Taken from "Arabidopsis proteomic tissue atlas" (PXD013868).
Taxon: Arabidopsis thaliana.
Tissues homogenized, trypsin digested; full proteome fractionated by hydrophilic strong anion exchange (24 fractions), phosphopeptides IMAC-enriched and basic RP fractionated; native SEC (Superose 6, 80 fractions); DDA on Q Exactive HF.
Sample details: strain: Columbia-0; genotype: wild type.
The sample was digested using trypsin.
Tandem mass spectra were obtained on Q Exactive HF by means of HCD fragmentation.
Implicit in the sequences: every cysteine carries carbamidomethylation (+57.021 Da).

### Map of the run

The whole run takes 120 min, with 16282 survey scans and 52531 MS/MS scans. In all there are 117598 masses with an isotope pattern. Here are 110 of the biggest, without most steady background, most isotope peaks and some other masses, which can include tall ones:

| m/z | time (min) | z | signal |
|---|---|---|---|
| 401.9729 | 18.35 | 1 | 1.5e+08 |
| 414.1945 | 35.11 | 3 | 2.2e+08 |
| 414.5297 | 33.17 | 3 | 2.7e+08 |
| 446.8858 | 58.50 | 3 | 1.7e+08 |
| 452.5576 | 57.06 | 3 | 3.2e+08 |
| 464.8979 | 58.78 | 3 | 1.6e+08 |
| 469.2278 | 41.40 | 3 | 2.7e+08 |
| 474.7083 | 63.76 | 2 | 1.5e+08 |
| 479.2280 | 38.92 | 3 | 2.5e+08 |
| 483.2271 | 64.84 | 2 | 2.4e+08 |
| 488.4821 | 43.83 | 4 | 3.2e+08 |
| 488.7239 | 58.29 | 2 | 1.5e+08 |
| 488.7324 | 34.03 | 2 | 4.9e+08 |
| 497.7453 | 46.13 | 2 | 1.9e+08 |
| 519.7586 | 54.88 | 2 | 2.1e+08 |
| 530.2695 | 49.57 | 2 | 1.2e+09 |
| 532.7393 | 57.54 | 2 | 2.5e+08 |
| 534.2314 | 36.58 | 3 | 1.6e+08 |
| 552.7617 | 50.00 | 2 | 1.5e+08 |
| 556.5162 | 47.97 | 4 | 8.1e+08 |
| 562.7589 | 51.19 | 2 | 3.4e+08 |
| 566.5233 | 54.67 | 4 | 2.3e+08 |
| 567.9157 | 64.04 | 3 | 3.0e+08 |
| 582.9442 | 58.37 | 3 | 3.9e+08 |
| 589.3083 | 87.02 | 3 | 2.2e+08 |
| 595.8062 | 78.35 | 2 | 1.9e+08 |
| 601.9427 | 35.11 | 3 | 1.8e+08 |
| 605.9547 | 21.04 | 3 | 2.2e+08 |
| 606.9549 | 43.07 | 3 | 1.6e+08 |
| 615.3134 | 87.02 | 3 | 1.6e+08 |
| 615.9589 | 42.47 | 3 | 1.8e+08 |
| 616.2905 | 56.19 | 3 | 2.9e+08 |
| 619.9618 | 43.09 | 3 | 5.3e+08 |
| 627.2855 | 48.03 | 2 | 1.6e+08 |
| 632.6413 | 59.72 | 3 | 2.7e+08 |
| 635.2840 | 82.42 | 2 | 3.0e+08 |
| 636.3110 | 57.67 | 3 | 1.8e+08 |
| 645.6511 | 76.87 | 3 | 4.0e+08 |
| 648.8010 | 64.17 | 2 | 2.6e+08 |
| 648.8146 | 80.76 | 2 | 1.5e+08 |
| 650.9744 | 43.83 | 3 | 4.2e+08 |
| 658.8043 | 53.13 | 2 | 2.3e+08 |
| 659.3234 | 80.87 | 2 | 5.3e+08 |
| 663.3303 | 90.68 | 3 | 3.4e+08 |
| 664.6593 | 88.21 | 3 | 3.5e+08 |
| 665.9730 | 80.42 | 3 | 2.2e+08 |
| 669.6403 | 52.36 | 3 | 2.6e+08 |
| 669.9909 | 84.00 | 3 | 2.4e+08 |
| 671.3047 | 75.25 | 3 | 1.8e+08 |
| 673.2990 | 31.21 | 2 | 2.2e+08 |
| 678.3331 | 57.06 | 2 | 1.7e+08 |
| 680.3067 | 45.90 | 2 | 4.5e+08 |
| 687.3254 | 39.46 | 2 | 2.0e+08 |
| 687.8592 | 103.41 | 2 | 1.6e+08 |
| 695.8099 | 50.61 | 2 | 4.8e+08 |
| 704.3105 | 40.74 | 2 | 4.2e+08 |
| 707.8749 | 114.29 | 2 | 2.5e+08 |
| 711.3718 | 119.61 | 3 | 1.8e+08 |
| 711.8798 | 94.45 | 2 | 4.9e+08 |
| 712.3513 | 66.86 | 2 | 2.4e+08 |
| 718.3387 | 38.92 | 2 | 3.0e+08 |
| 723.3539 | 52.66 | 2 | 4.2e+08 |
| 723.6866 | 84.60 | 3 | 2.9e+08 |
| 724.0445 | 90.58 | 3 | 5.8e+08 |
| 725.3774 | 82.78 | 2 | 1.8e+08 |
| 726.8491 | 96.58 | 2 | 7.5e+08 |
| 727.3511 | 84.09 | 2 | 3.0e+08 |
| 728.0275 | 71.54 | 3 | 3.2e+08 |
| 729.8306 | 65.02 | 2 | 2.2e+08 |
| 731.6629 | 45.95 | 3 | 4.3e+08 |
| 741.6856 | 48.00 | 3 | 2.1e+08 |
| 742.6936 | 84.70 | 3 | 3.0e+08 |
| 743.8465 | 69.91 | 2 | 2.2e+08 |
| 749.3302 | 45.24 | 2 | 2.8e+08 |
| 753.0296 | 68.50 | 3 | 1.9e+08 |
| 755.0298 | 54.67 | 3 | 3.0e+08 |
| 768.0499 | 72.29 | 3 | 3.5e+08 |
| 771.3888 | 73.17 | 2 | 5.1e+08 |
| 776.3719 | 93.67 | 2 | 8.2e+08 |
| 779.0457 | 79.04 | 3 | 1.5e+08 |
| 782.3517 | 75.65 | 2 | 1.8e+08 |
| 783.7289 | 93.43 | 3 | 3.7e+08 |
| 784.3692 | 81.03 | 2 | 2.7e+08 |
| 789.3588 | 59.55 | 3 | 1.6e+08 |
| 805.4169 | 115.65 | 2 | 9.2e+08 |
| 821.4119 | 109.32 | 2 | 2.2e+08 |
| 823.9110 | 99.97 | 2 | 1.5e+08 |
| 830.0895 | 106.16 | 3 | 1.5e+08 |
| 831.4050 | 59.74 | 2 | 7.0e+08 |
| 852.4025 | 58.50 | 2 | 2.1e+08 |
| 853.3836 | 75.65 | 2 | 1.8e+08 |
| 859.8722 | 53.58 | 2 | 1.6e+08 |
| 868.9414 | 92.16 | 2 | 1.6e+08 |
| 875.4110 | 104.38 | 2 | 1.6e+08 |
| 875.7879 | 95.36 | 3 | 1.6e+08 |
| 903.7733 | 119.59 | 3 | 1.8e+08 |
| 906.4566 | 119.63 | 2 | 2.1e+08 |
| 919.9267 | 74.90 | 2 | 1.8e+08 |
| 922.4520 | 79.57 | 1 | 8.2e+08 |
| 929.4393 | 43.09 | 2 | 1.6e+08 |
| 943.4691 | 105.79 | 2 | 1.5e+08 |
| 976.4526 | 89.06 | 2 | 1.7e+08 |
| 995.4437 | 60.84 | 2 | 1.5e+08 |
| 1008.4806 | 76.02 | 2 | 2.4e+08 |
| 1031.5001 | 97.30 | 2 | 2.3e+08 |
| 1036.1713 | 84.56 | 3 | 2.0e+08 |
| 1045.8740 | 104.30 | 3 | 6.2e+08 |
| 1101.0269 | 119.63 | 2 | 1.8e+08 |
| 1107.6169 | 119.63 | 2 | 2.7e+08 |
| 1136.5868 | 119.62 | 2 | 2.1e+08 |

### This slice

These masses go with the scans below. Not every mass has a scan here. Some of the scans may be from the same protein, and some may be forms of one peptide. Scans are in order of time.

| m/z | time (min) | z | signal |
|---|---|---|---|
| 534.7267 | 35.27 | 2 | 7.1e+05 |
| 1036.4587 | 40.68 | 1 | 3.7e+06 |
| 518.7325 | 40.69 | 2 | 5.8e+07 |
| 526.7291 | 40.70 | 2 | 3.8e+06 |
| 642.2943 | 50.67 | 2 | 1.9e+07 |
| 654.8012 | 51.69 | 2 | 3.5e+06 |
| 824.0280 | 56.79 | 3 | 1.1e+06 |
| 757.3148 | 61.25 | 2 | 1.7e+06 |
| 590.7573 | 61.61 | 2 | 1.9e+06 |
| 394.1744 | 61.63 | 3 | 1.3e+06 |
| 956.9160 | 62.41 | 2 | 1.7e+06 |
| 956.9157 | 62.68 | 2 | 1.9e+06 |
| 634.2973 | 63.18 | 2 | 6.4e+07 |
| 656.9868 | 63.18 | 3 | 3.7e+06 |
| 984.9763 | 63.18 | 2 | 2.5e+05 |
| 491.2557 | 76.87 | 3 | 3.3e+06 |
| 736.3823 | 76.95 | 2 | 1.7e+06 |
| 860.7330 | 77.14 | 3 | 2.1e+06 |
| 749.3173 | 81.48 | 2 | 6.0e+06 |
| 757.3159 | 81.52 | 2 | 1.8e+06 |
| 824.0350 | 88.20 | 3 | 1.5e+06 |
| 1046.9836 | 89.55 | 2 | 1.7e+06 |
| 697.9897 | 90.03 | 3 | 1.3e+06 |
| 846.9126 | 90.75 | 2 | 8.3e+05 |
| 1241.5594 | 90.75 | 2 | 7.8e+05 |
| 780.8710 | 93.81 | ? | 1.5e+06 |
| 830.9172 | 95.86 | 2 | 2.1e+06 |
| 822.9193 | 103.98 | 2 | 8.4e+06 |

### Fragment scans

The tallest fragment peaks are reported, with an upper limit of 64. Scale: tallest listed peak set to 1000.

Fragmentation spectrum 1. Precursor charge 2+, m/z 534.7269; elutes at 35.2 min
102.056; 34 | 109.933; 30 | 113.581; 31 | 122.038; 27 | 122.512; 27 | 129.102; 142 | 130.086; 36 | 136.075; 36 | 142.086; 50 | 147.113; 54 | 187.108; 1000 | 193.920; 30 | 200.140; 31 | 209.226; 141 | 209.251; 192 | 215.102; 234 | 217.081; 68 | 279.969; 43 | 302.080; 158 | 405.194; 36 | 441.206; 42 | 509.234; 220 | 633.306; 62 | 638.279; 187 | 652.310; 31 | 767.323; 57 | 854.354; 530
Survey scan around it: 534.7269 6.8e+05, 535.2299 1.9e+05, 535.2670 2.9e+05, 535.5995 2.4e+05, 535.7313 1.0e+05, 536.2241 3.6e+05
Assigned peaks:
* 147.113 = y1+ +K
* 509.234 = y4+ +SGW(diox)
* 638.279 = y5+ +E
* 767.323 = y6+ +E
* 854.354 = y7+ +S
* 215.102 = b2+ +DV
* 129.102 = y1-H2O+
* 130.086 = y1-NH3+
* 187.108 = a2+
* 217.081 = int(SE)
* 102.056 = immonium E
Shortlist:
1) DVSEESGW(diox)K | probable

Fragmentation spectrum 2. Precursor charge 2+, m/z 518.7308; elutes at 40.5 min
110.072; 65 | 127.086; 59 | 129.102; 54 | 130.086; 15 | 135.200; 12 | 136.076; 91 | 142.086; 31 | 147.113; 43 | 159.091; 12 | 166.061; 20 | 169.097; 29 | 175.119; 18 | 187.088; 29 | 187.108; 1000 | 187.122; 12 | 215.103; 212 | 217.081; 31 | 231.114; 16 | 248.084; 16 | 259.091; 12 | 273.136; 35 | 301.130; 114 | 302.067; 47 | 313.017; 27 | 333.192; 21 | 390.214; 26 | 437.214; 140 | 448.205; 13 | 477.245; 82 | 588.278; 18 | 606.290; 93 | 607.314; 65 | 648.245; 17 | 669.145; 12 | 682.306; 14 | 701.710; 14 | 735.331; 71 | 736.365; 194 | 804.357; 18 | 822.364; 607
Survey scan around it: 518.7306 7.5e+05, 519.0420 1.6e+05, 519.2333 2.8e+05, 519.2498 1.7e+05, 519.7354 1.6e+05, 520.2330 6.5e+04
Compared with scan 1, this peptide measures about 31.99 Da lighter. The peaks in common include that scan's b2+ and y1+. Shifted by that mass: scan 1's y4+ to 477.245, y5+ to 606.290, y6+ to 735.331, y7+ to 822.364.
Assigned peaks:
* 147.113 = y1+ +K
* 333.192 = y2+ +W
* 390.214 = y3+ +G
* 477.245 = y4+ +S
* 606.290 = y5+ +E
* 735.331 = y6+ +E
* 822.364 = y7+ +S
* 215.103 = b2+ +DV
* 129.102 = y1-H2O+
* 130.086 = y1-NH3+
* 588.278 = y5-H2O+
* 804.357 = y7-H2O+
* 187.108 = a2+
* 217.081 = int(SE)
* 259.091 = int(EE)
* 159.091 = immonium W
Shortlist:
1) DVSEESGWK | secure

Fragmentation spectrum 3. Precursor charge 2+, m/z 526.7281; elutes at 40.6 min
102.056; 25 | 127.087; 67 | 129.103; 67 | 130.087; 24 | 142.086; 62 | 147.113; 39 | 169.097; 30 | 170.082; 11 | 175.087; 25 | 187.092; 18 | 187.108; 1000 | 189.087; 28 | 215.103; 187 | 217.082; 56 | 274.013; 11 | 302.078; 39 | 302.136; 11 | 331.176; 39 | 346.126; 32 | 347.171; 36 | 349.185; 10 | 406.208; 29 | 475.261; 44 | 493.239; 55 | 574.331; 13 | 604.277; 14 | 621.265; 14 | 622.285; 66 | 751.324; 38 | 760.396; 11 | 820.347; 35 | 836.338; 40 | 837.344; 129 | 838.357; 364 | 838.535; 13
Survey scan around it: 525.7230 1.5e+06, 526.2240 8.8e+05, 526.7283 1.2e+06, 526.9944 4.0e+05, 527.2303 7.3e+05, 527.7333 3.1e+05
Against scan 2, the neutral mass is about 15.99 Da heavier. Recurring here: scan 2's b2+ and y1+. Shifted by that mass: that scan's y2+ to 349.185, y3+ to 406.208, y4+ to 493.239, y5+ to 622.285, y6+ to 751.324.
Assigned peaks:
* 147.113 = y1+ +K
* 349.185 = y2+ +W(ox)
* 406.208 = y3+ +G
* 493.239 = y4+ +S
* 622.285 = y5+ +E
* 751.324 = y6+ +E
* 838.357 = y7+ +S
* 215.103 = b2+ +DV
* 302.136 = b3+ +S
* 129.103 = y1-H2O+
* 130.087 = y1-NH3+
* 331.176 = y2-H2O+
* 604.277 = y5-H2O+
* 820.347 = y7-H2O+
* 187.108 = a2+
* 189.087 = int(SE-CO)
* 217.082 = int(SE)
* 346.126 = int(SEE)
* 102.056 = immonium E
Shortlist:
1) DVSEESGW(ox)K | probable

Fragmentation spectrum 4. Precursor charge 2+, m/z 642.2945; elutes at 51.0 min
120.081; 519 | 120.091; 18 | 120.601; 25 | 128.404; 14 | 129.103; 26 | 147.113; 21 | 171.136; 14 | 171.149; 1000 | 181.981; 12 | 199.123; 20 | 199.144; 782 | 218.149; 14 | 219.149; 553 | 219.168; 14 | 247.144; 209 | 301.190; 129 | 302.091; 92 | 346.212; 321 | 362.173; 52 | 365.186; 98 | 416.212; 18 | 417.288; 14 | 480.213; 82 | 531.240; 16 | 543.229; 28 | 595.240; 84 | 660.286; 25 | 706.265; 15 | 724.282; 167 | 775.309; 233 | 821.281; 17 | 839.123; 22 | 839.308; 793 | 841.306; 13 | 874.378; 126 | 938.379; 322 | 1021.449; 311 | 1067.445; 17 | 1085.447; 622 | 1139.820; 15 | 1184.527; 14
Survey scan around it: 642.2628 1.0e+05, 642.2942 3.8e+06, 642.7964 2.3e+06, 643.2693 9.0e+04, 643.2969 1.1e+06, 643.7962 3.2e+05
Assigned peaks:
* 147.113 = y1+ +K
* 218.149 = y2+ +A
* 365.186 = y3+ +M(ox)
* 480.213 = y4+ +D
* 595.240 = y5+ +D
* 724.282 = y6+ +E
* 839.308 = y7+ +D
* 938.379 = y8+ +V
* 1085.447 = y9+ +F
* 543.229 = y9++
* 199.144 = b2+ +VV
* 346.212 = b3+ +F
* 129.103 = y1-H2O+
* 416.212 = y4-CH4SO+
* 531.240 = y5-CH4SO+
* 660.286 = y6-CH4SO+
* 775.309 = y7-CH4SO+
* 874.378 = y8-CH4SO+
* 1021.449 = y9-CH4SO+
* 1067.445 = y9-H2O+
* 171.149 = a2+
* 219.149 = int(VF-CO)
* 247.144 = int(VF)
* 362.173 = int(FVD)
* 120.081 = immonium F
Shortlist:
1) VVFVDEDDM(ox)AK | secure

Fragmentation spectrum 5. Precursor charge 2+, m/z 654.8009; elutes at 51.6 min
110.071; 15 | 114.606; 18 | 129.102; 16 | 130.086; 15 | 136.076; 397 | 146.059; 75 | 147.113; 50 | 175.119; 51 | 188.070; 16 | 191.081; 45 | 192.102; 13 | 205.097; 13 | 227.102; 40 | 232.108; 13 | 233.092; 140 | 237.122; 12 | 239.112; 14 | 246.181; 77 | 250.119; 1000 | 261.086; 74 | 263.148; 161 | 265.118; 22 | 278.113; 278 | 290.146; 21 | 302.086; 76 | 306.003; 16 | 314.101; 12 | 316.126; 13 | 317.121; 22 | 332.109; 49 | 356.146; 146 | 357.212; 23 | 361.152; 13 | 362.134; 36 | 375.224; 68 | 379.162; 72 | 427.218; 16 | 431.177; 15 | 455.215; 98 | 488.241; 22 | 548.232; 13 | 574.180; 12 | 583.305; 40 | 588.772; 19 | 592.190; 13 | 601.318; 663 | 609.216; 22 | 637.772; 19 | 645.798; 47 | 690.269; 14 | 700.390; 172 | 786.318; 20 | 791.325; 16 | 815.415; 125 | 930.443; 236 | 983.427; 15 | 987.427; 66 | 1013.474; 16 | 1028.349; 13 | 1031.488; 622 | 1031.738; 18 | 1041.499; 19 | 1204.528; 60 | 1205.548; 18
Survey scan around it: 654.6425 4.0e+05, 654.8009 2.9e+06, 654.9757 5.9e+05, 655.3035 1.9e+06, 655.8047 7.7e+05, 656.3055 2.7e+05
Assigned peaks:
* 147.113 = y1+ +K
* 246.181 = y2+ +V
* 375.224 = y3+ +E
* 601.318 = y5+ +PE
* 700.390 = y6+ +V
* 815.415 = y7+ +D
* 930.443 = y8+ +D
* 1031.488 = y9+ +T
* 278.113 = b2+ +NY
* 379.162 = b3+ +T
* 609.216 = b5+ +DD
* 129.102 = y1-H2O+
* 130.086 = y1-NH3+
* 357.212 = y3-H2O+
* 583.305 = y5-H2O+
* 1013.474 = y9-H2O+
* 588.772 = y10-H2O++
* 261.086 = b2-NH3+
* 361.152 = b3-H2O+
* 362.134 = b3-NH3+
* 592.190 = b5-NH3+
* 690.269 = b6-H2O+
* 250.119 = a2+
* 645.798 = p-H2O++
* 227.102 = int(PE)
* 237.122 = int(YT-CO)
* 265.118 = int(YT)
* 332.109 = int(TDD)
* 356.146 = int(PEE)
* 431.177 = int(TDDV)
* 455.215 = int(VPEE)
* 136.076 = immonium Y
Shortlist:
1) NYTDDVPEEVK | secure

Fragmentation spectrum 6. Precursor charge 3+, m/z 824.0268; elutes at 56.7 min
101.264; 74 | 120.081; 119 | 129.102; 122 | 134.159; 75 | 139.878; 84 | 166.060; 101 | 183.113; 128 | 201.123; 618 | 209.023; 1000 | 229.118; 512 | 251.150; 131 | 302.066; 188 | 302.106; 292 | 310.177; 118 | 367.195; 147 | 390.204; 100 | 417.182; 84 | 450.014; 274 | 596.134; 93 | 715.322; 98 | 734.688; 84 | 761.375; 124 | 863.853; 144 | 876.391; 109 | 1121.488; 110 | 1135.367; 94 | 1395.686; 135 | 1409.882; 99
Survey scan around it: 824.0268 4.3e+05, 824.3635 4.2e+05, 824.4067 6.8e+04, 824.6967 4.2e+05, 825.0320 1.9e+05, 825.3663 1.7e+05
Assigned peaks:
* 390.204 = y3+ +EKN
* 761.375 = y7+
* 876.391 = y8+ +N(deam)
* 863.853 = y16++
* 1121.488 = y21++
* 229.118 = b2+ +EV
* 310.177 = b3-H2O+
* 367.195 = b4-H2O+
* 201.123 = a2+
* 417.182 = int(VGME)
* 120.081 = immonium F
Shortlist:
1) EVVGMEVDNNGFSSEN(deam)GKADEKN | uncertain
2) EVVGMEVDNN(deam)GFSSENGKADEKN | outside chance

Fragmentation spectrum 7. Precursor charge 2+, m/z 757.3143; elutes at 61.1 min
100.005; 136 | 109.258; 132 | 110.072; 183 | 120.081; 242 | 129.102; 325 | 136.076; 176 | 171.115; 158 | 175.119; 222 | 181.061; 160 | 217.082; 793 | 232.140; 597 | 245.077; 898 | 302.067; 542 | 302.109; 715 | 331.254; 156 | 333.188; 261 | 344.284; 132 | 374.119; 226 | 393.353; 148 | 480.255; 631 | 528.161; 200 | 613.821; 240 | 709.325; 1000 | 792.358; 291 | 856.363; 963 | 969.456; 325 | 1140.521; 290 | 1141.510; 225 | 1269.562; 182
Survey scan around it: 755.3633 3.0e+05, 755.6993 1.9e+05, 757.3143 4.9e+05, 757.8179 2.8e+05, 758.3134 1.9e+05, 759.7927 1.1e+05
Assigned peaks:
* 175.119 = y1+ +R
* 232.140 = y2+ +G
* 333.188 = y3+ +T
* 480.255 = y4+ +F
* 709.325 = y6+ +ND
* 856.363 = y7+ +M(ox)
* 1140.521 = y10+ +GNL
* 1269.562 = y11+ +E
* 245.077 = b2+ +DE
* 374.119 = b3+ +E
* 528.161 = b5-NH3+
* 217.082 = a2+
* 120.081 = immonium F
Shortlist:
1) DEEGNLM(ox)NDFTGR | secure

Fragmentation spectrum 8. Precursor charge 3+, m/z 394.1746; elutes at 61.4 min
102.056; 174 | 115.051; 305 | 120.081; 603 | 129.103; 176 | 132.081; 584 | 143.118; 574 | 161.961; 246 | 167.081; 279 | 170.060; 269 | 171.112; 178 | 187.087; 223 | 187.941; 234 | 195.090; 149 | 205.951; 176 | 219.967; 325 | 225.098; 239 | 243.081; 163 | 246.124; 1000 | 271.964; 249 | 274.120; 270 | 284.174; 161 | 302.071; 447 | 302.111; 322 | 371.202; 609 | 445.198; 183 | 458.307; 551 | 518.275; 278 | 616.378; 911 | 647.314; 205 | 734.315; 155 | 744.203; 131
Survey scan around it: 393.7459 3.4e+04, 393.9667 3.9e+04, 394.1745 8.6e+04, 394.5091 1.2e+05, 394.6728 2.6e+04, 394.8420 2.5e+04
Assigned peaks:
* 284.174 = y2+ +HK
* 371.202 = y3+ +S
* 518.275 = y4+ +F
* 647.314 = y5+ +E
* 274.120 = b2+ +SW
* 129.103 = y1-H2O+
* 445.198 = y7-H2O++
* 246.124 = a2+
* 102.056 = immonium E
* 120.081 = immonium F
Shortlist:
1) SWEMEFSHK | secure

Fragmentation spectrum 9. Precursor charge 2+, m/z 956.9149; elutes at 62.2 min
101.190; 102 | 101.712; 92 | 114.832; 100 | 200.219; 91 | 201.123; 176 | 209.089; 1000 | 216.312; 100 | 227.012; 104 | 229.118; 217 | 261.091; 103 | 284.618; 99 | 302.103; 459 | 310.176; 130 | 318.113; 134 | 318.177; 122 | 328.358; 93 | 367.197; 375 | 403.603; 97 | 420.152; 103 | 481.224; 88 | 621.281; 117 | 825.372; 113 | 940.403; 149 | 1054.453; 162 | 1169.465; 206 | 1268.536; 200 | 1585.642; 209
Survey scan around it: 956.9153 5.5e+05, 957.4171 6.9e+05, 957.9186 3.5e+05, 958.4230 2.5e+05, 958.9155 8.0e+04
Assigned peaks:
* 318.177 = y3+ +NGK
* 621.281 = y6+ +SSE
* 825.372 = y8+ +GF
* 940.403 = y9+ +N(deam)
* 1169.465 = y11+ +DN
* 1268.536 = y12+ +V
* 1585.642 = y15+ +GME
* 229.118 = b2+ +EV
* 310.176 = b3-H2O+
* 367.197 = b4-H2O+
* 201.123 = a2+
* 261.091 = int(ME)
* 318.113 = int(GME)
Shortlist:
1) EVVGMEVDNN(deam)GFSSENGK | secure

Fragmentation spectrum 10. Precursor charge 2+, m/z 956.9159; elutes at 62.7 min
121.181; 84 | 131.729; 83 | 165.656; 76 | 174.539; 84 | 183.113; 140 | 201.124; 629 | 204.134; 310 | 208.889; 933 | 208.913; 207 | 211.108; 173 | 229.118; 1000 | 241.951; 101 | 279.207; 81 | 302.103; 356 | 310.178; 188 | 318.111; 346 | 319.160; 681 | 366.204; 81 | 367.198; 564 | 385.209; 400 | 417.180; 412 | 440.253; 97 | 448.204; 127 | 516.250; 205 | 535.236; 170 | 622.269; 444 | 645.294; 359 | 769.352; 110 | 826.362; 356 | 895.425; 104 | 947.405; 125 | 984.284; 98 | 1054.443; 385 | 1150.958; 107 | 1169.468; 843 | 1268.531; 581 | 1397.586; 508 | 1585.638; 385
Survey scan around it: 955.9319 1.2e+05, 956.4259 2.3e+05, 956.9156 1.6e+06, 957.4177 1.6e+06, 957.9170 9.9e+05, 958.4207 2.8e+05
Same precursor as scan 9. A modification may sit on another residue here, which would move the fragments between the two sites. The peaks in common include scan 9's b2+, y11+, y12+ and y15+.
Assigned peaks:
* 204.134 = y2+ +GK
* 319.160 = y3+ +N(deam)
* 448.204 = y4+ +E
* 535.236 = y5+ +S
* 622.269 = y6+ +S
* 826.362 = y8+ +GF
* 1054.443 = y10+ +NN
* 1169.468 = y11+ +D
* 1268.531 = y12+ +V
* 1397.586 = y13+ +E
* 1585.638 = y15+ +GM
* 229.118 = b2+ +EV
* 385.209 = b4+ +VG
* 516.250 = b5+ +M
* 645.294 = b6+ +E
* 211.108 = b2-H2O+
* 310.178 = b3-H2O+
* 367.198 = b4-H2O+
* 201.124 = a2+
* 318.111 = int(GME)
* 417.180 = int(VGME)
Shortlist:
1) EVVGMEVDNNGFSSEN(deam)GK | secure

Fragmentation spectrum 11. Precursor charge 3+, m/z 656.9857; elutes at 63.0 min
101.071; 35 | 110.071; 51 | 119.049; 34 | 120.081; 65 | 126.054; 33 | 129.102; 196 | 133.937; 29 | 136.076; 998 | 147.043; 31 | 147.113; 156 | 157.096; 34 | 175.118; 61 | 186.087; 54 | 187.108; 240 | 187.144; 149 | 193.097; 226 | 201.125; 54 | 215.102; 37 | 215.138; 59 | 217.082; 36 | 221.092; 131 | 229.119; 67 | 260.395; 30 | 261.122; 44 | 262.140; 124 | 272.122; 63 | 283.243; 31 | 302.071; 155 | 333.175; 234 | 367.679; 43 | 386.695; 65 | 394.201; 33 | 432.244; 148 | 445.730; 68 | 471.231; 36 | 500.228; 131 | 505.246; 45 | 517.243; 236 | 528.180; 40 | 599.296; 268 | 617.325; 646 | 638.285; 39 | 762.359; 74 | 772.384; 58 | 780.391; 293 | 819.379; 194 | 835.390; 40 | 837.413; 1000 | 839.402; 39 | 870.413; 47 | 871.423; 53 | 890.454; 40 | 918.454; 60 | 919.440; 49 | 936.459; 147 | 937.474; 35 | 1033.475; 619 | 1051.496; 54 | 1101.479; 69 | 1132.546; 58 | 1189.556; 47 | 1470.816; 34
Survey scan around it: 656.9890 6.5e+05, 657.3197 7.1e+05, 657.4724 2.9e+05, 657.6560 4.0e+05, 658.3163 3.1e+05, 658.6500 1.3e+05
Assigned peaks:
* 147.113 = y1+ +K
* 262.140 = y2+ +D
* 333.175 = y3+ +A
* 432.244 = y4+ +V
* 617.325 = y6+ +GQ
* 780.391 = y7+ +Y
* 837.413 = y8+ +G
* 1051.496 = y10+ +DV
* 221.092 = b2+ +YG
* 500.228 = b5+ +AAH
* 599.296 = b6+ +V
* 762.359 = b7+ +Y
* 819.379 = b8+ +G
* 918.454 = b9+ +V
* 1033.475 = b10+ +D
* 517.243 = b10++
* 1132.546 = b11+ +V
* 1189.556 = b12+ +G
* 129.102 = y1-H2O+
* 919.440 = y9-NH3+
* 193.097 = a2+
* 890.454 = a9+
* 157.096 = int(GV)
* 186.087 = int(GQ)
* 187.108 = int(VD-CO)
* 215.102 = int(VD)
* 272.122 = int(GVD)
* 101.071 = immonium Q
* 110.071 = immonium H
* 136.076 = immonium Y
Shortlist:
1) YGAAHVYGVDVGYGQVADK | secure

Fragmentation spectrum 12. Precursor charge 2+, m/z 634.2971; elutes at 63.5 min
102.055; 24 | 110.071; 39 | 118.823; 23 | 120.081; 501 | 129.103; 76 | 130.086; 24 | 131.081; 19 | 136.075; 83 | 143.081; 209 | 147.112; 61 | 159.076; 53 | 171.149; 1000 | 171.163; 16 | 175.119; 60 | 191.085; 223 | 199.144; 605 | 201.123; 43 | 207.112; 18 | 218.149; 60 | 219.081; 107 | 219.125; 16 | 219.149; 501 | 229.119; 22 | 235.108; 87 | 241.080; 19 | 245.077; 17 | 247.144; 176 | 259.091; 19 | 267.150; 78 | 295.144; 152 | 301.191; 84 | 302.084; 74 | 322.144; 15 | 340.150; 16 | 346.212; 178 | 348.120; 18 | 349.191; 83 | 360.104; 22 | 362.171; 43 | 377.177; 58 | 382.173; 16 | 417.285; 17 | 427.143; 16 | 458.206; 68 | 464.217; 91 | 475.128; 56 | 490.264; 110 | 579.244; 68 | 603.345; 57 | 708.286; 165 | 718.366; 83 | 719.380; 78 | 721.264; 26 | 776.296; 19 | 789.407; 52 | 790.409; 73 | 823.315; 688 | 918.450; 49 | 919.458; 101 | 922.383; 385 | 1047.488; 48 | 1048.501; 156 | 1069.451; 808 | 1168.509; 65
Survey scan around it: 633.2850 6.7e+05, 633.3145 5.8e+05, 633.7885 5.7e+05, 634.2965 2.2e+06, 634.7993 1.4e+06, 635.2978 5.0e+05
Against scan 4, the neutral mass is about 15.99 Da lighter. The peaks in common include scan 4's b2+, b3+, y1+ and y2+. Moved by the same mass: scan 4's y3+ to 349.191, y4+ to 464.217, y5+ to 579.244, y6+ to 708.286, y7+ to 823.315.
Assigned peaks:
* 147.112 = y1+ +K
* 218.149 = y2+ +A
* 349.191 = y3+ +M
* 464.217 = y4+ +D
* 579.244 = y5+ +D
* 708.286 = y6+ +E
* 823.315 = y7+ +D
* 922.383 = y8+ +V
* 1069.451 = y9+ +F
* 1168.509 = y10+ +V
* 199.144 = b2+ +VV
* 346.212 = b3+ +F
* 129.103 = y1-H2O+
* 130.086 = y1-NH3+
* 201.123 = y2-NH3+
* 171.149 = a2+
* 219.149 = int(VF-CO)
* 245.077 = int(DE)
* 247.144 = int(VF)
* 360.104 = int(DED)
* 362.171 = int(FVD)
* 475.128 = int(DEDD)
* 102.055 = immonium E
* 120.081 = immonium F
Shortlist:
1) VVFVDEDDMAK | secure

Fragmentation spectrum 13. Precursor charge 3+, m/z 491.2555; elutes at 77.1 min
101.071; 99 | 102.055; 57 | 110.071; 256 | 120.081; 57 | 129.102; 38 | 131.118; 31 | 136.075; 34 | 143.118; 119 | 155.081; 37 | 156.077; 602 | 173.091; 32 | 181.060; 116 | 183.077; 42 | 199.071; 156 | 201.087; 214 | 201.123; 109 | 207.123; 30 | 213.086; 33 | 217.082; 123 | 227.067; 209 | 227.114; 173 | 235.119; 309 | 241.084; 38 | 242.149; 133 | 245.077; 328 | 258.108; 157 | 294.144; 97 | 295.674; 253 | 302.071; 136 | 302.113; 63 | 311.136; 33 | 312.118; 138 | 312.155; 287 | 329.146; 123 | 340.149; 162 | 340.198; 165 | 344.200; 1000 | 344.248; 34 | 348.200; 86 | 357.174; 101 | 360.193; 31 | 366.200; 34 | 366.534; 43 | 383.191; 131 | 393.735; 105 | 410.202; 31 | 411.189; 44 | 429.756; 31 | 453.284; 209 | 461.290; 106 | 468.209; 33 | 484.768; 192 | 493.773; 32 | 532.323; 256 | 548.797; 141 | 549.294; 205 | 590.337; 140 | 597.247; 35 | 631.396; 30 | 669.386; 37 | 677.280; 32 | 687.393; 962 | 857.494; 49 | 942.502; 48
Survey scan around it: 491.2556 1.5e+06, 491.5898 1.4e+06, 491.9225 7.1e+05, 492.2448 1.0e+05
Assigned peaks:
* 156.077 = y1+ +H
* 227.114 = y2+ +A
* 340.198 = y3+ +L
* 453.284 = y4+ +L
* 590.337 = y5+ +H
* 295.674 = y5++
* 687.393 = y6+ +P
* 344.200 = y6++
* 393.735 = y7++ +V
* 857.494 = y8+ +A
* 493.773 = y9++ +E
* 245.077 = b2+ +ED
* 484.768 = y9-H2O++
* 548.797 = y10-H2O++
* 549.294 = y10-NH3++
* 227.067 = b2-H2O+
* 340.149 = b3-H2O+
* 468.209 = b4-H2O+
* 597.247 = b5-H2O+
* 102.055 = a1+
* 217.082 = a2+
* 173.091 = int(EA-CO)
* 183.077 = int(EA-H2O)
* 201.087 = int(EA)
* 207.123 = int(PH-CO)
* 235.119 = int(PH)
* 242.149 = int(IQ)
* 258.108 = int(QE)
* 311.136 = int(QEA-H2O)
* 329.146 = int(QEA)
* 348.200 = int(PHL)
* 357.174 = int(DIQ)
* 461.290 = int(PHLL)
* 532.323 = int(PHLLA)
* 101.071 = immonium Q
* 110.071 = immonium H
Shortlist:
1) EDIQEAVPHLLAH | secure

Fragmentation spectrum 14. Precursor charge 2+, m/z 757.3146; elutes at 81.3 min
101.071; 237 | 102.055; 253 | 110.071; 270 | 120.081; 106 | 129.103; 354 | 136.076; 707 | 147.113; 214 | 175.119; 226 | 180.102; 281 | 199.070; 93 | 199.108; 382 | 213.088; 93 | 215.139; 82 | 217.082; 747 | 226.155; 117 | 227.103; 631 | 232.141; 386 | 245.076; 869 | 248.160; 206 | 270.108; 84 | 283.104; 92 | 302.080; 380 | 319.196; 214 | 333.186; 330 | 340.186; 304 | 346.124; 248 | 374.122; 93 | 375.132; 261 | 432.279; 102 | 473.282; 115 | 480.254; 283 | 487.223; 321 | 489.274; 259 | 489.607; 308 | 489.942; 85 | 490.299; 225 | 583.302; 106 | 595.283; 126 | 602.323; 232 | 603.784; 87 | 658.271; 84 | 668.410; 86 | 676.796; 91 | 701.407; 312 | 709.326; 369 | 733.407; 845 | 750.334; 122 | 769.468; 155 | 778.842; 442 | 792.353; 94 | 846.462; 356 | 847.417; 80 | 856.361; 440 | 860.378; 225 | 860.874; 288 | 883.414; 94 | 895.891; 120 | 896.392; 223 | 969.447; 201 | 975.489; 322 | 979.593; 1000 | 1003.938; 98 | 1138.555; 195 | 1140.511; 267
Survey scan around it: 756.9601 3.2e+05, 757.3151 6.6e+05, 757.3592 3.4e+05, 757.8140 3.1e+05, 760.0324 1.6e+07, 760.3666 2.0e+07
The same precursor as scan 7, but 20 min later. Recurring here: scan 7's b3+, y1+, y2+, y3+, y4+, y6+, y7+ and y10+.
Assigned peaks:
* 175.119 = y1+ +R
* 232.141 = y2+ +G
* 333.186 = y3+ +T
* 480.254 = y4+ +F
* 595.283 = y5+ +D
* 709.326 = y6+ +N
* 856.361 = y7+ +M(ox)
* 969.447 = y8+ +L
* 1140.511 = y10+ +GN
* 245.076 = b2+ +DE
* 374.122 = b3+ +E
* 658.271 = b6+ +GNL
* 217.082 = a2+
* 346.124 = a3+
* 102.055 = immonium E
* 120.081 = immonium F
Shortlist:
1) DEEGNLM(ox)NDFTGR | secure
Likely also present: MDQYELMEQIGR (2+, m/z 756.85): b3+ 375.132, y4+ 473.282, y5+ 602.323, y8+ 975.489, y9+ 1138.555

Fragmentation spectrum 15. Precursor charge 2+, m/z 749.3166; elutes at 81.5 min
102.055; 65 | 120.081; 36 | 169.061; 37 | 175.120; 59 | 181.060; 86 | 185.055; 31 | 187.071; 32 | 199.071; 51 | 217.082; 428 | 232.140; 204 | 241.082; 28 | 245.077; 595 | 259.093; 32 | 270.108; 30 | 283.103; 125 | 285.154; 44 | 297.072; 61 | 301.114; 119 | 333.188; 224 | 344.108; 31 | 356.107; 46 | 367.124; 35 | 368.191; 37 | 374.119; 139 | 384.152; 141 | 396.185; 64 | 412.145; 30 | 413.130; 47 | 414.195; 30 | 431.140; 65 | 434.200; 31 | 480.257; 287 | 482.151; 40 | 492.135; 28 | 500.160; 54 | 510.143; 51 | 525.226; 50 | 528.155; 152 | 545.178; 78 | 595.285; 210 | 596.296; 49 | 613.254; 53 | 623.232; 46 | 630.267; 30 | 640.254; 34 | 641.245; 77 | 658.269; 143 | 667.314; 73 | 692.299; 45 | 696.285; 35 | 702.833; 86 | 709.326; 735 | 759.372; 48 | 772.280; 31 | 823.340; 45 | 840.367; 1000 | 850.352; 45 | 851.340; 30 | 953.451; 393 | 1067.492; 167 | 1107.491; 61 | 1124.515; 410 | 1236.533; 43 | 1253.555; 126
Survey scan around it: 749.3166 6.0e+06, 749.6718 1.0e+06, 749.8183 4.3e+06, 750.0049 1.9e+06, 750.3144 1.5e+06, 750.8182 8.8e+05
Against scan 7, the neutral mass is about 16.00 Da lighter. The peaks in common include that scan's b2+, b3+, y1+, y2+, y3+, y4+ and y6+. Shifted by that mass: scan 7's y7+ to 840.367, y10+ to 1124.515, y11+ to 1253.555.
Assigned peaks:
* 175.120 = y1+ +R
* 232.140 = y2+ +G
* 333.188 = y3+ +T
* 480.257 = y4+ +F
* 595.285 = y5+ +D
* 709.326 = y6+ +N
* 840.367 = y7+ +M
* 953.451 = y8+ +L
* 1067.492 = y9+ +N
* 1124.515 = y10+ +G
* 1253.555 = y11+ +E
* 245.077 = b2+ +DE
* 374.119 = b3+ +E
* 431.140 = b4+ +G
* 545.178 = b5+ +N
* 658.269 = b6+ +L
* 692.299 = y6-NH3+
* 823.340 = y7-NH3+
* 1107.491 = y10-NH3+
* 1236.533 = y11-NH3+
* 356.107 = b3-H2O+
* 413.130 = b4-H2O+
* 528.155 = b5-NH3+
* 640.254 = b6-H2O+
* 641.245 = b6-NH3+
* 772.280 = b7-NH3+
* 217.082 = a2+
* 169.061 = int(EG-H2O)
* 187.071 = int(EG)
* 241.082 = int(EE-H2O)
* 259.093 = int(EE)
* 283.103 = int(EGN-H2O)
* 285.154 = int(GNL)
* 301.114 = int(EGN)
* 414.195 = int(EGNL)
* 102.055 = immonium E
* 120.081 = immonium F
Shortlist:
1) DEEGNLMNDFTGR | secure

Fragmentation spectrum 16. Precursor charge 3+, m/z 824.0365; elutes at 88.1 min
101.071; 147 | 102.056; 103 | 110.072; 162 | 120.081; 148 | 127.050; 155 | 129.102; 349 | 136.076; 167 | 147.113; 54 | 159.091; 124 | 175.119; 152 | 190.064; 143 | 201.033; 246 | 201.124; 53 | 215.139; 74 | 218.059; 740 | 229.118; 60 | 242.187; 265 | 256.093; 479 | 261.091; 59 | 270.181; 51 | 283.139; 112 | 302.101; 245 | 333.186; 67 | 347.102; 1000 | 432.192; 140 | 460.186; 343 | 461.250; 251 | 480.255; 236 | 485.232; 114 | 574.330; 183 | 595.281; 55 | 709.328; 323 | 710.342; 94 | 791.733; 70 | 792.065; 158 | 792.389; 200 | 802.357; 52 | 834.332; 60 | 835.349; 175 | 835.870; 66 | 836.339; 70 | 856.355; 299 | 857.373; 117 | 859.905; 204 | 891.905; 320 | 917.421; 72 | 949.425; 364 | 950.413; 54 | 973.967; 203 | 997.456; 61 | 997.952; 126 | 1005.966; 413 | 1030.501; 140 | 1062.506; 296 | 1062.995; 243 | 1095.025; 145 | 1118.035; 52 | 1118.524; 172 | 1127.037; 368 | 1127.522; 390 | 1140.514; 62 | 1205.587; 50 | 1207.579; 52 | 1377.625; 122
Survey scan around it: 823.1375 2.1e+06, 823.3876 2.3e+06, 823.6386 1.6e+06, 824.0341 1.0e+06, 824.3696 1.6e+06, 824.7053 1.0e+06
Relative to scan 14, the neutral mass is about 956.47 Da heavier. The peaks in common include that scan's y1+, y3+, y4+, y5+, y6+, y7+ and y10+.
Assigned peaks:
* 175.119 = y1+ +R
* 333.186 = y3+ +TG
* 480.255 = y4+ +F
* 595.281 = y5+ +D
* 709.328 = y6+ +N
* 856.355 = y7+ +M(ox)
* 485.232 = y8++ +L
* 1140.514 = y10+ +GN
* 891.905 = y15++
* 949.425 = y16++ +D
* 1005.966 = y17++ +I
* 1062.506 = y18++ +I
* 1127.037 = y19++ +E
* 218.059 = b2+ +GC
* 347.102 = b3+ +E
* 460.186 = b4+ +I
* 859.905 = y15-CH4SO++
* 917.421 = y16-CH4SO++
* 973.967 = y17-CH4SO++
* 997.456 = y17-NH3++
* 1030.501 = y18-CH4SO++
* 1095.025 = y19-CH4SO++
* 1118.035 = y19-H2O++
* 1118.524 = y19-NH3++
* 190.064 = a2+
* 432.192 = a4+
* 201.124 = int(ID-CO)
* 229.118 = int(ID)
* 102.056 = immonium E
* 120.081 = immonium F
* 997.952 = y17-NH3++ isotope
Shortlist:
1) GCEIIDIRDEEGNLM(ox)NDFTGR | secure

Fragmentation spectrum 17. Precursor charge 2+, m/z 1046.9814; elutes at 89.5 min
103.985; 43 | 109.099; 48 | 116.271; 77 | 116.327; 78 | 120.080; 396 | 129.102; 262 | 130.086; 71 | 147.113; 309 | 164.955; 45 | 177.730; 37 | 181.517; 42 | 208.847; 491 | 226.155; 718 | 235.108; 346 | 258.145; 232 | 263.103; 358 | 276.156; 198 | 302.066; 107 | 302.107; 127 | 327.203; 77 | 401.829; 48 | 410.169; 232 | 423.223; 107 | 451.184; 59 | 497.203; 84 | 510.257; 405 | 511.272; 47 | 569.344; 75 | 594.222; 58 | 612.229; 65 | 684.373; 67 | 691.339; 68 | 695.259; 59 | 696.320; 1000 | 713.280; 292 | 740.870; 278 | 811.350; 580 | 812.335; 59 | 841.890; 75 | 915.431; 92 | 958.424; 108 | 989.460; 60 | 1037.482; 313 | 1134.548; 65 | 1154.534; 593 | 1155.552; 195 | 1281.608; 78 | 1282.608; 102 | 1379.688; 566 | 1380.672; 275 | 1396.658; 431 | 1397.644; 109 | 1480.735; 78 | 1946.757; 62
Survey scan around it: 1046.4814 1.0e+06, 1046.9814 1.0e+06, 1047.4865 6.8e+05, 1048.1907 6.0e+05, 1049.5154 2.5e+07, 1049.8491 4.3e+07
Assigned peaks:
* 147.113 = y1+ +K
* 276.156 = y2+ +E
* 423.223 = y3+ +F
* 510.257 = y4+ +S
* 696.320 = y6+ +GE
* 811.350 = y7+ +N(deam)
* 958.424 = y8+ +F
* 1154.534 = y10+ +PV
* 1379.688 = y12+ +PK
* 1480.735 = y13+ +T
* 740.870 = y13++
* 841.890 = y15++ +SD
* 915.431 = y16++ +F
* 263.103 = b2+ +DF
* 410.169 = b3+ +F
* 497.203 = b4+ +S
* 612.229 = b5+ +D
* 713.280 = b6+ +T
* 1134.548 = b10+
* 1281.608 = b11+ +F
* 1396.658 = b12+ +N(deam)
* 129.102 = y1-H2O+
* 130.086 = y1-NH3+
* 258.145 = y2-H2O+
* 594.222 = b5-H2O+
* 695.259 = b6-H2O+
* 235.108 = a2+
* 1037.482 = p-H2O++
* 226.155 = int(PK)
* 327.203 = int(TPK)
* 451.184 = int(FSDT)
* 569.344 = int(PKPVF)
* 684.373 = int(PKPVFN(deam))
* 120.080 = immonium F
* 1282.608 = b11+ isotope
Shortlist:
1) DFFSDTPKPVFN(deam)GESFEK selected as M+1 | probable

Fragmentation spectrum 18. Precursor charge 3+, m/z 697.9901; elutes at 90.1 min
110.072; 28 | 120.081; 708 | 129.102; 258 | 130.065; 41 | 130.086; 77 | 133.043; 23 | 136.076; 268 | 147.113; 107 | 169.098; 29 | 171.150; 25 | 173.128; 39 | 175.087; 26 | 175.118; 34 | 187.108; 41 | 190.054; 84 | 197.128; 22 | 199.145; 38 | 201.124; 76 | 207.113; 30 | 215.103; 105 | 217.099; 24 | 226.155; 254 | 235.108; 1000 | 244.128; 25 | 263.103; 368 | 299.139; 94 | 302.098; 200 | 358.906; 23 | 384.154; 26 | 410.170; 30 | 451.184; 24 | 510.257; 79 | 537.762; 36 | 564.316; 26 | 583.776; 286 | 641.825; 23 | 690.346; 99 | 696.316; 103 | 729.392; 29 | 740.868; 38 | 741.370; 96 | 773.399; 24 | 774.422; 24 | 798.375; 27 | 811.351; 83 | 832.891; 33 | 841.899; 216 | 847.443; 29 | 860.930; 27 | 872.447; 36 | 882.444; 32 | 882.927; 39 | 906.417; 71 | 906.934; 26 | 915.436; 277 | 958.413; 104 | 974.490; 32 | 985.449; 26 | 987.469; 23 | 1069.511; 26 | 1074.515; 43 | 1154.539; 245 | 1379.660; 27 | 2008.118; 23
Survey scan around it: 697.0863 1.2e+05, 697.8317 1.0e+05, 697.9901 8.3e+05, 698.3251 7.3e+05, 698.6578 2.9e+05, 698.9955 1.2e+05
Assigned peaks:
* 147.113 = y1+ +K
* 510.257 = y4+ +SFE
* 696.316 = y6+ +GE
* 811.351 = y7+ +N(deam)
* 958.413 = y8+ +F
* 1154.539 = y10+ +PV
* 641.825 = y11++ +K
* 690.346 = y12++ +P
* 740.868 = y13++ +T
* 798.375 = y14++ +D
* 841.899 = y15++ +S
* 915.436 = y16++ +F
* 263.103 = b2+ +DF
* 410.170 = b3+ +F
* 129.102 = y1-H2O+
* 130.086 = y1-NH3+
* 832.891 = y15-H2O++
* 906.417 = y16-H2O++
* 906.934 = y16-NH3++
* 235.108 = a2+
* 197.128 = int(PV)
* 226.155 = int(PK)
* 302.098 = int(N(deam)GE)
* 451.184 = int(FSDT)
* 120.081 = immonium F
Shortlist:
1) DFFSDTPKPVFN(deam)GESFEK | secure

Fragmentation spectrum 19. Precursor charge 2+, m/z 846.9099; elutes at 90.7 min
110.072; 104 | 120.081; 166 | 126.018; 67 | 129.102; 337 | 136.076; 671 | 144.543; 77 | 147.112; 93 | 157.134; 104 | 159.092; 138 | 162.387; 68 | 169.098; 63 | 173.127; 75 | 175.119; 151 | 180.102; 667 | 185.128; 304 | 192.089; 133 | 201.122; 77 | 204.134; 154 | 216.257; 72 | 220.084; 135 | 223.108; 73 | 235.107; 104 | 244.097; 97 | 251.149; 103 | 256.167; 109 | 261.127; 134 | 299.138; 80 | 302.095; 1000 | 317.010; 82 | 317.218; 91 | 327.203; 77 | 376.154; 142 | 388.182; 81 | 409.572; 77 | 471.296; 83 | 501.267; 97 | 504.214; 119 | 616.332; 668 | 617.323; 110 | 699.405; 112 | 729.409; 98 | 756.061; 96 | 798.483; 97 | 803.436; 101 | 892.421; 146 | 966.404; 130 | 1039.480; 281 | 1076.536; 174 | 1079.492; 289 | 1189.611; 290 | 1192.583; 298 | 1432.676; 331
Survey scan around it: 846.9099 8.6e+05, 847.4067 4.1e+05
Assigned peaks:
* 147.112 = y1+ +K
* 204.134 = y2+ +G
* 317.218 = y3+ +L
* 616.332 = y6+ +PDS
* 729.409 = y7+ +L
* 1076.536 = y9+ +EW(diox)
* 1189.611 = y10+ +L
* 1432.676 = y12+ +DQ
* 261.127 = b2+ +LM(ox)
* 376.154 = b3+ +D
* 504.214 = b4+ +Q
* 129.102 = y1-H2O+
* 501.267 = y5-H2O+
* 159.092 = immonium W
Shortlist:
1) LM(ox)DQLEW(diox)LPDSLGK | probable

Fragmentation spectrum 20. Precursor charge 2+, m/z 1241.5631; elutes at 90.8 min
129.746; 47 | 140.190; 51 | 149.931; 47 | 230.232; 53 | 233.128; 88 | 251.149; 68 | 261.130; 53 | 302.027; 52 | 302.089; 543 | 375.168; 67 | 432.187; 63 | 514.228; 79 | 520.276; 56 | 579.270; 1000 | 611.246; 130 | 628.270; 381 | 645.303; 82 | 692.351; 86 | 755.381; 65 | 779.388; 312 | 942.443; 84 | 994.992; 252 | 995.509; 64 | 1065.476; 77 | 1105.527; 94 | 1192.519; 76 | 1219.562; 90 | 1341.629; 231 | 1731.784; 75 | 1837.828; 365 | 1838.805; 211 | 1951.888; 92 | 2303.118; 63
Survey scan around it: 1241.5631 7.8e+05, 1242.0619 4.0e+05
Assigned peaks:
* 579.270 = y4+
* 692.351 = y5+ +L
* 779.388 = y6+ +S
* 942.443 = y7+ +Y
* 1105.527 = y8+ +Y
* 1219.562 = y9+ +N
* 1837.828 = y14+
* 1951.888 = y15+ +N
* 645.303 = b6+
* 514.228 = b5-NH3+
* 628.270 = b6-NH3+
* 375.168 = int(PYN)
* 432.187 = int(GPYN)
Shortlist:
1) VGPYNNPQETYNYYSLPFCR | probable

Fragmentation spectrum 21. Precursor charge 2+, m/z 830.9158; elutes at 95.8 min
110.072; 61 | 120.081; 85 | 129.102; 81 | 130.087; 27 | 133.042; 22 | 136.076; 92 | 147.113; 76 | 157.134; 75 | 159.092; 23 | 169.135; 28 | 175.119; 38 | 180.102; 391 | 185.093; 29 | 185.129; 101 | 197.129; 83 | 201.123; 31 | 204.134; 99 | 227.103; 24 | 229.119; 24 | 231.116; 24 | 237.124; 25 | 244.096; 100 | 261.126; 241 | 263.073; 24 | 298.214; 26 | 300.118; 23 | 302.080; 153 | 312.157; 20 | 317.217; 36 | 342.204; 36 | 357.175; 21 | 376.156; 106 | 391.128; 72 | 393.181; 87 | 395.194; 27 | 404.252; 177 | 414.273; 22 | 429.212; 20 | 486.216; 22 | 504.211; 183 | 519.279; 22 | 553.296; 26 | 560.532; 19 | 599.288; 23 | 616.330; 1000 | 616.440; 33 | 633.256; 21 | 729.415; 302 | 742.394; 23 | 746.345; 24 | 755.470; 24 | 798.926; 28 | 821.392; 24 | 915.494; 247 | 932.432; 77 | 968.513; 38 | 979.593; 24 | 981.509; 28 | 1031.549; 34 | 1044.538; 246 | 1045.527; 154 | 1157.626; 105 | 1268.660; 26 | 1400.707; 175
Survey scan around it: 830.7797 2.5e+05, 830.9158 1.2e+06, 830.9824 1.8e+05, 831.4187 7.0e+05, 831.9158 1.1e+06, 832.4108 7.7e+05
Relative to scan 19, the neutral mass is about 31.99 Da lighter. The peaks in common include scan 19's b2+, b3+, b4+, y1+, y2+, y3+, y6+ and y7+. Moved by the same mass: that scan's y9+ to 1044.538, y10+ to 1157.626, y12+ to 1400.707.
Assigned peaks:
* 147.113 = y1+ +K
* 204.134 = y2+ +G
* 317.217 = y3+ +L
* 404.252 = y4+ +S
* 519.279 = y5+ +D
* 616.330 = y6+ +P
* 729.415 = y7+ +L
* 915.494 = y8+ +W
* 1044.538 = y9+ +E
* 1157.626 = y10+ +L
* 1400.707 = y12+ +DQ
* 261.126 = b2+ +LM(ox)
* 376.156 = b3+ +D
* 504.211 = b4+ +Q
* 746.345 = b6+ +LE
* 932.432 = b7+ +W
* 129.102 = y1-H2O+
* 130.087 = y1-NH3+
* 1268.660 = y11-NH3+
* 197.129 = b2-CH4SO+
* 312.157 = b3-CH4SO+
* 553.296 = b5-CH4SO+
* 599.288 = b5-H2O+
* 981.509 = b8-CH4SO+
* 201.123 = int(SL)
* 300.118 = int(PDS)
* 357.175 = int(DQL)
* 391.128 = int(M(ox)DQ)
* 429.212 = int(LEW)
* 159.092 = immonium W
Shortlist:
1) LM(ox)DQLEWLPDSLGK | secure

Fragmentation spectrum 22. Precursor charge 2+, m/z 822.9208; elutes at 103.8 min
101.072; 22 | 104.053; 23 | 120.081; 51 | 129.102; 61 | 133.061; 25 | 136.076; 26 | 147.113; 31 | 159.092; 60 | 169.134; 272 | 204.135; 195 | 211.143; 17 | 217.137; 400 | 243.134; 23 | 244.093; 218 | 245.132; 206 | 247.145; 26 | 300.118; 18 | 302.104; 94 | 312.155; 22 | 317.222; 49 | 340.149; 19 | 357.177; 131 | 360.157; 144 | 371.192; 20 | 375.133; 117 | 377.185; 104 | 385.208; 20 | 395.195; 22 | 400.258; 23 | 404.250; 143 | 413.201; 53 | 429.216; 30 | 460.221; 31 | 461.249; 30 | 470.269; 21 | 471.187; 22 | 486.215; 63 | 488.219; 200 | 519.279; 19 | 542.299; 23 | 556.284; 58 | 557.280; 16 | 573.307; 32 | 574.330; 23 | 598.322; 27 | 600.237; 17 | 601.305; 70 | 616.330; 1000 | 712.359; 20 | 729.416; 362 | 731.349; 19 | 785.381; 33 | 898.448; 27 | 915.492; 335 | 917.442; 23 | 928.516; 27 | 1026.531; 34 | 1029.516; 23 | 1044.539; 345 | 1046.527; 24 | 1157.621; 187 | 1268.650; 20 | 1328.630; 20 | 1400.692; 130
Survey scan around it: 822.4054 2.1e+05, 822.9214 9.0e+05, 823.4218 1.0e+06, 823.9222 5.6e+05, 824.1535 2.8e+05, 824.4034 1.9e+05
Against scan 21, the neutral mass is about 15.99 Da lighter. The peaks in common include scan 21's y4+, y5+, y6+, y7+, y8+, y9+, y10+ and y12+. Moved by the same mass: scan 21's b2+ to 245.132, b3+ to 360.157, b4+ to 488.219.
Assigned peaks:
* 147.113 = y1+ +K
* 204.135 = y2+ +G
* 317.222 = y3+ +L
* 404.250 = y4+ +S
* 519.279 = y5+ +D
* 616.330 = y6+ +P
* 729.416 = y7+ +L
* 915.492 = y8+ +W
* 1044.539 = y9+ +E
* 1157.621 = y10+ +L
* 1400.692 = y12+ +DQ
* 245.132 = b2+ +LM
* 360.157 = b3+ +D
* 488.219 = b4+ +Q
* 601.305 = b5+ +L
* 1029.516 = b8+ +EWL
* 1328.630 = b11+ +PDS
* 129.102 = y1-H2O+
* 598.322 = y6-H2O+
* 1026.531 = y9-H2O+
* 1268.650 = y11-NH3+
* 471.187 = b4-NH3+
* 217.137 = a2+
* 460.221 = a4+
* 573.307 = a5+
* 211.143 = int(LP)
* 243.134 = int(LE)
* 244.093 = int(DQ)
* 300.118 = int(PDS)
* 357.177 = int(DQL)
* 371.192 = int(QLE)
* 375.133 = int(MDQ)
* 413.201 = int(LPDS)
* 429.216 = int(LEW)
* 542.299 = int(LEWL)
* 101.072 = immonium Q
* 104.053 = immonium M
* 159.092 = immonium W
Shortlist:
1) LMDQLEWLPDSLGK | secure

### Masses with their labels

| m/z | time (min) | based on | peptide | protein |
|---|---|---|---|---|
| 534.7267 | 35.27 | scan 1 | DVSEESGW(diox)K | TMN1 |
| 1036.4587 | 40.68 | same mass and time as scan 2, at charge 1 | DVSEESGWK | TMN1 |
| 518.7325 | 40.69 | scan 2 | DVSEESGWK | TMN1 |
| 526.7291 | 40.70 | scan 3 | DVSEESGW(ox)K | TMN1 |
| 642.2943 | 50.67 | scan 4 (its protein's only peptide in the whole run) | VVFVDEDDM(ox)AK | hypothetical protein (A0A7G2F2L7) (rests on one peptide) |
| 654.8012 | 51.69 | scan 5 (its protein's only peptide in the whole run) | NYTDDVPEEVK | At4g36390 (rests on one peptide) |
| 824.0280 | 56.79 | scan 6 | EVVGMEVDNNGFSSEN(deam)GKADEKN (only a guess) | EMB2765 (A0A178VV92), if the peptide is right |
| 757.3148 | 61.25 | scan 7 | DEEGNLM(ox)NDFTGR | EMB2765 (A0A178VV92) |
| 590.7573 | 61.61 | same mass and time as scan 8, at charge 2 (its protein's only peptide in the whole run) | SWEMEFSHK | F9K20.18 (rests on one peptide) |
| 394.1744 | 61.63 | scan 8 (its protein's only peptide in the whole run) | SWEMEFSHK | F9K20.18 (rests on one peptide) |
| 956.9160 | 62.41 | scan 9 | EVVGMEVDNN(deam)GFSSENGK | EMB2765 (A0A178VV92) |
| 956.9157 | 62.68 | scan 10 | EVVGMEVDNNGFSSEN(deam)GK | EMB2765 (A0A178VV92) |
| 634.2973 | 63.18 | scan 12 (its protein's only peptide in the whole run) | VVFVDEDDMAK | hypothetical protein (A0A7G2F2L7) (rests on one peptide) |
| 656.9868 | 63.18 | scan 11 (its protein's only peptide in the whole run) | YGAAHVYGVDVGYGQVADK | Hemolysin-like (Q9LSV5) (rests on one peptide) |
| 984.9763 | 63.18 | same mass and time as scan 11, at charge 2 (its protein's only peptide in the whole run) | YGAAHVYGVDVGYGQVADK | Hemolysin-like (Q9LSV5) (rests on one peptide) |
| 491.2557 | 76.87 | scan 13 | EDIQEAVPHLLAH | EMB2765 (A0A178VV92) |
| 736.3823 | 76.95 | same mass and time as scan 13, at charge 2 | EDIQEAVPHLLAH | EMB2765 (A0A178VV92) |
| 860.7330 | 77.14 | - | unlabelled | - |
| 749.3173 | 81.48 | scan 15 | DEEGNLMNDFTGR | EMB2765 (A0A178VV92) |
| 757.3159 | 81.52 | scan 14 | DEEGNLM(ox)NDFTGR | EMB2765 (A0A178VV92) |
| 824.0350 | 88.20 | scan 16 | GCEIIDIRDEEGNLM(ox)NDFTGR | EMB2765 (A0A178VV92) |
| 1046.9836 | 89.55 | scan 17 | DFFSDTPKPVFN(deam)GESFEK selected as M+1 | EMB2765 (A0A178VV92) |
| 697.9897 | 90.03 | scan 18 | DFFSDTPKPVFN(deam)GESFEK | EMB2765 (A0A178VV92) |
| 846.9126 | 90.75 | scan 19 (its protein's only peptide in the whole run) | LM(ox)DQLEW(diox)LPDSLGK | PIRL5 (rests on one peptide) |
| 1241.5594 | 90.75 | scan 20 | VGPYNNPQETYNYYSLPFCR | TMN1 |
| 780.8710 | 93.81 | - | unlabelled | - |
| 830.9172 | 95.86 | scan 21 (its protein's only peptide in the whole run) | LM(ox)DQLEWLPDSLGK | PIRL5 (rests on one peptide) |
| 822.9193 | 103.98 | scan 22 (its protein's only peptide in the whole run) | LMDQLEWLPDSLGK | PIRL5 (rests on one peptide) |

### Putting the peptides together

- Scans 1, 2, 3 and 20: 2 peptides of Transmembrane 9 superfamily member 1 (TMN1, Q940G0). These scans cover residues 44-63 and 267-275 of its 589 residues.
- Scans 7, 9, 10, 13, 14, 15, 16, 17 and 18: 5 peptides of EMB2765 (AXX17_At2g35650, A0A178VV92). These scans cover residues 528-540, 641-661, 1033-1050 and 1487-1504 of its 1509 residues. Scan 6 may belong here too.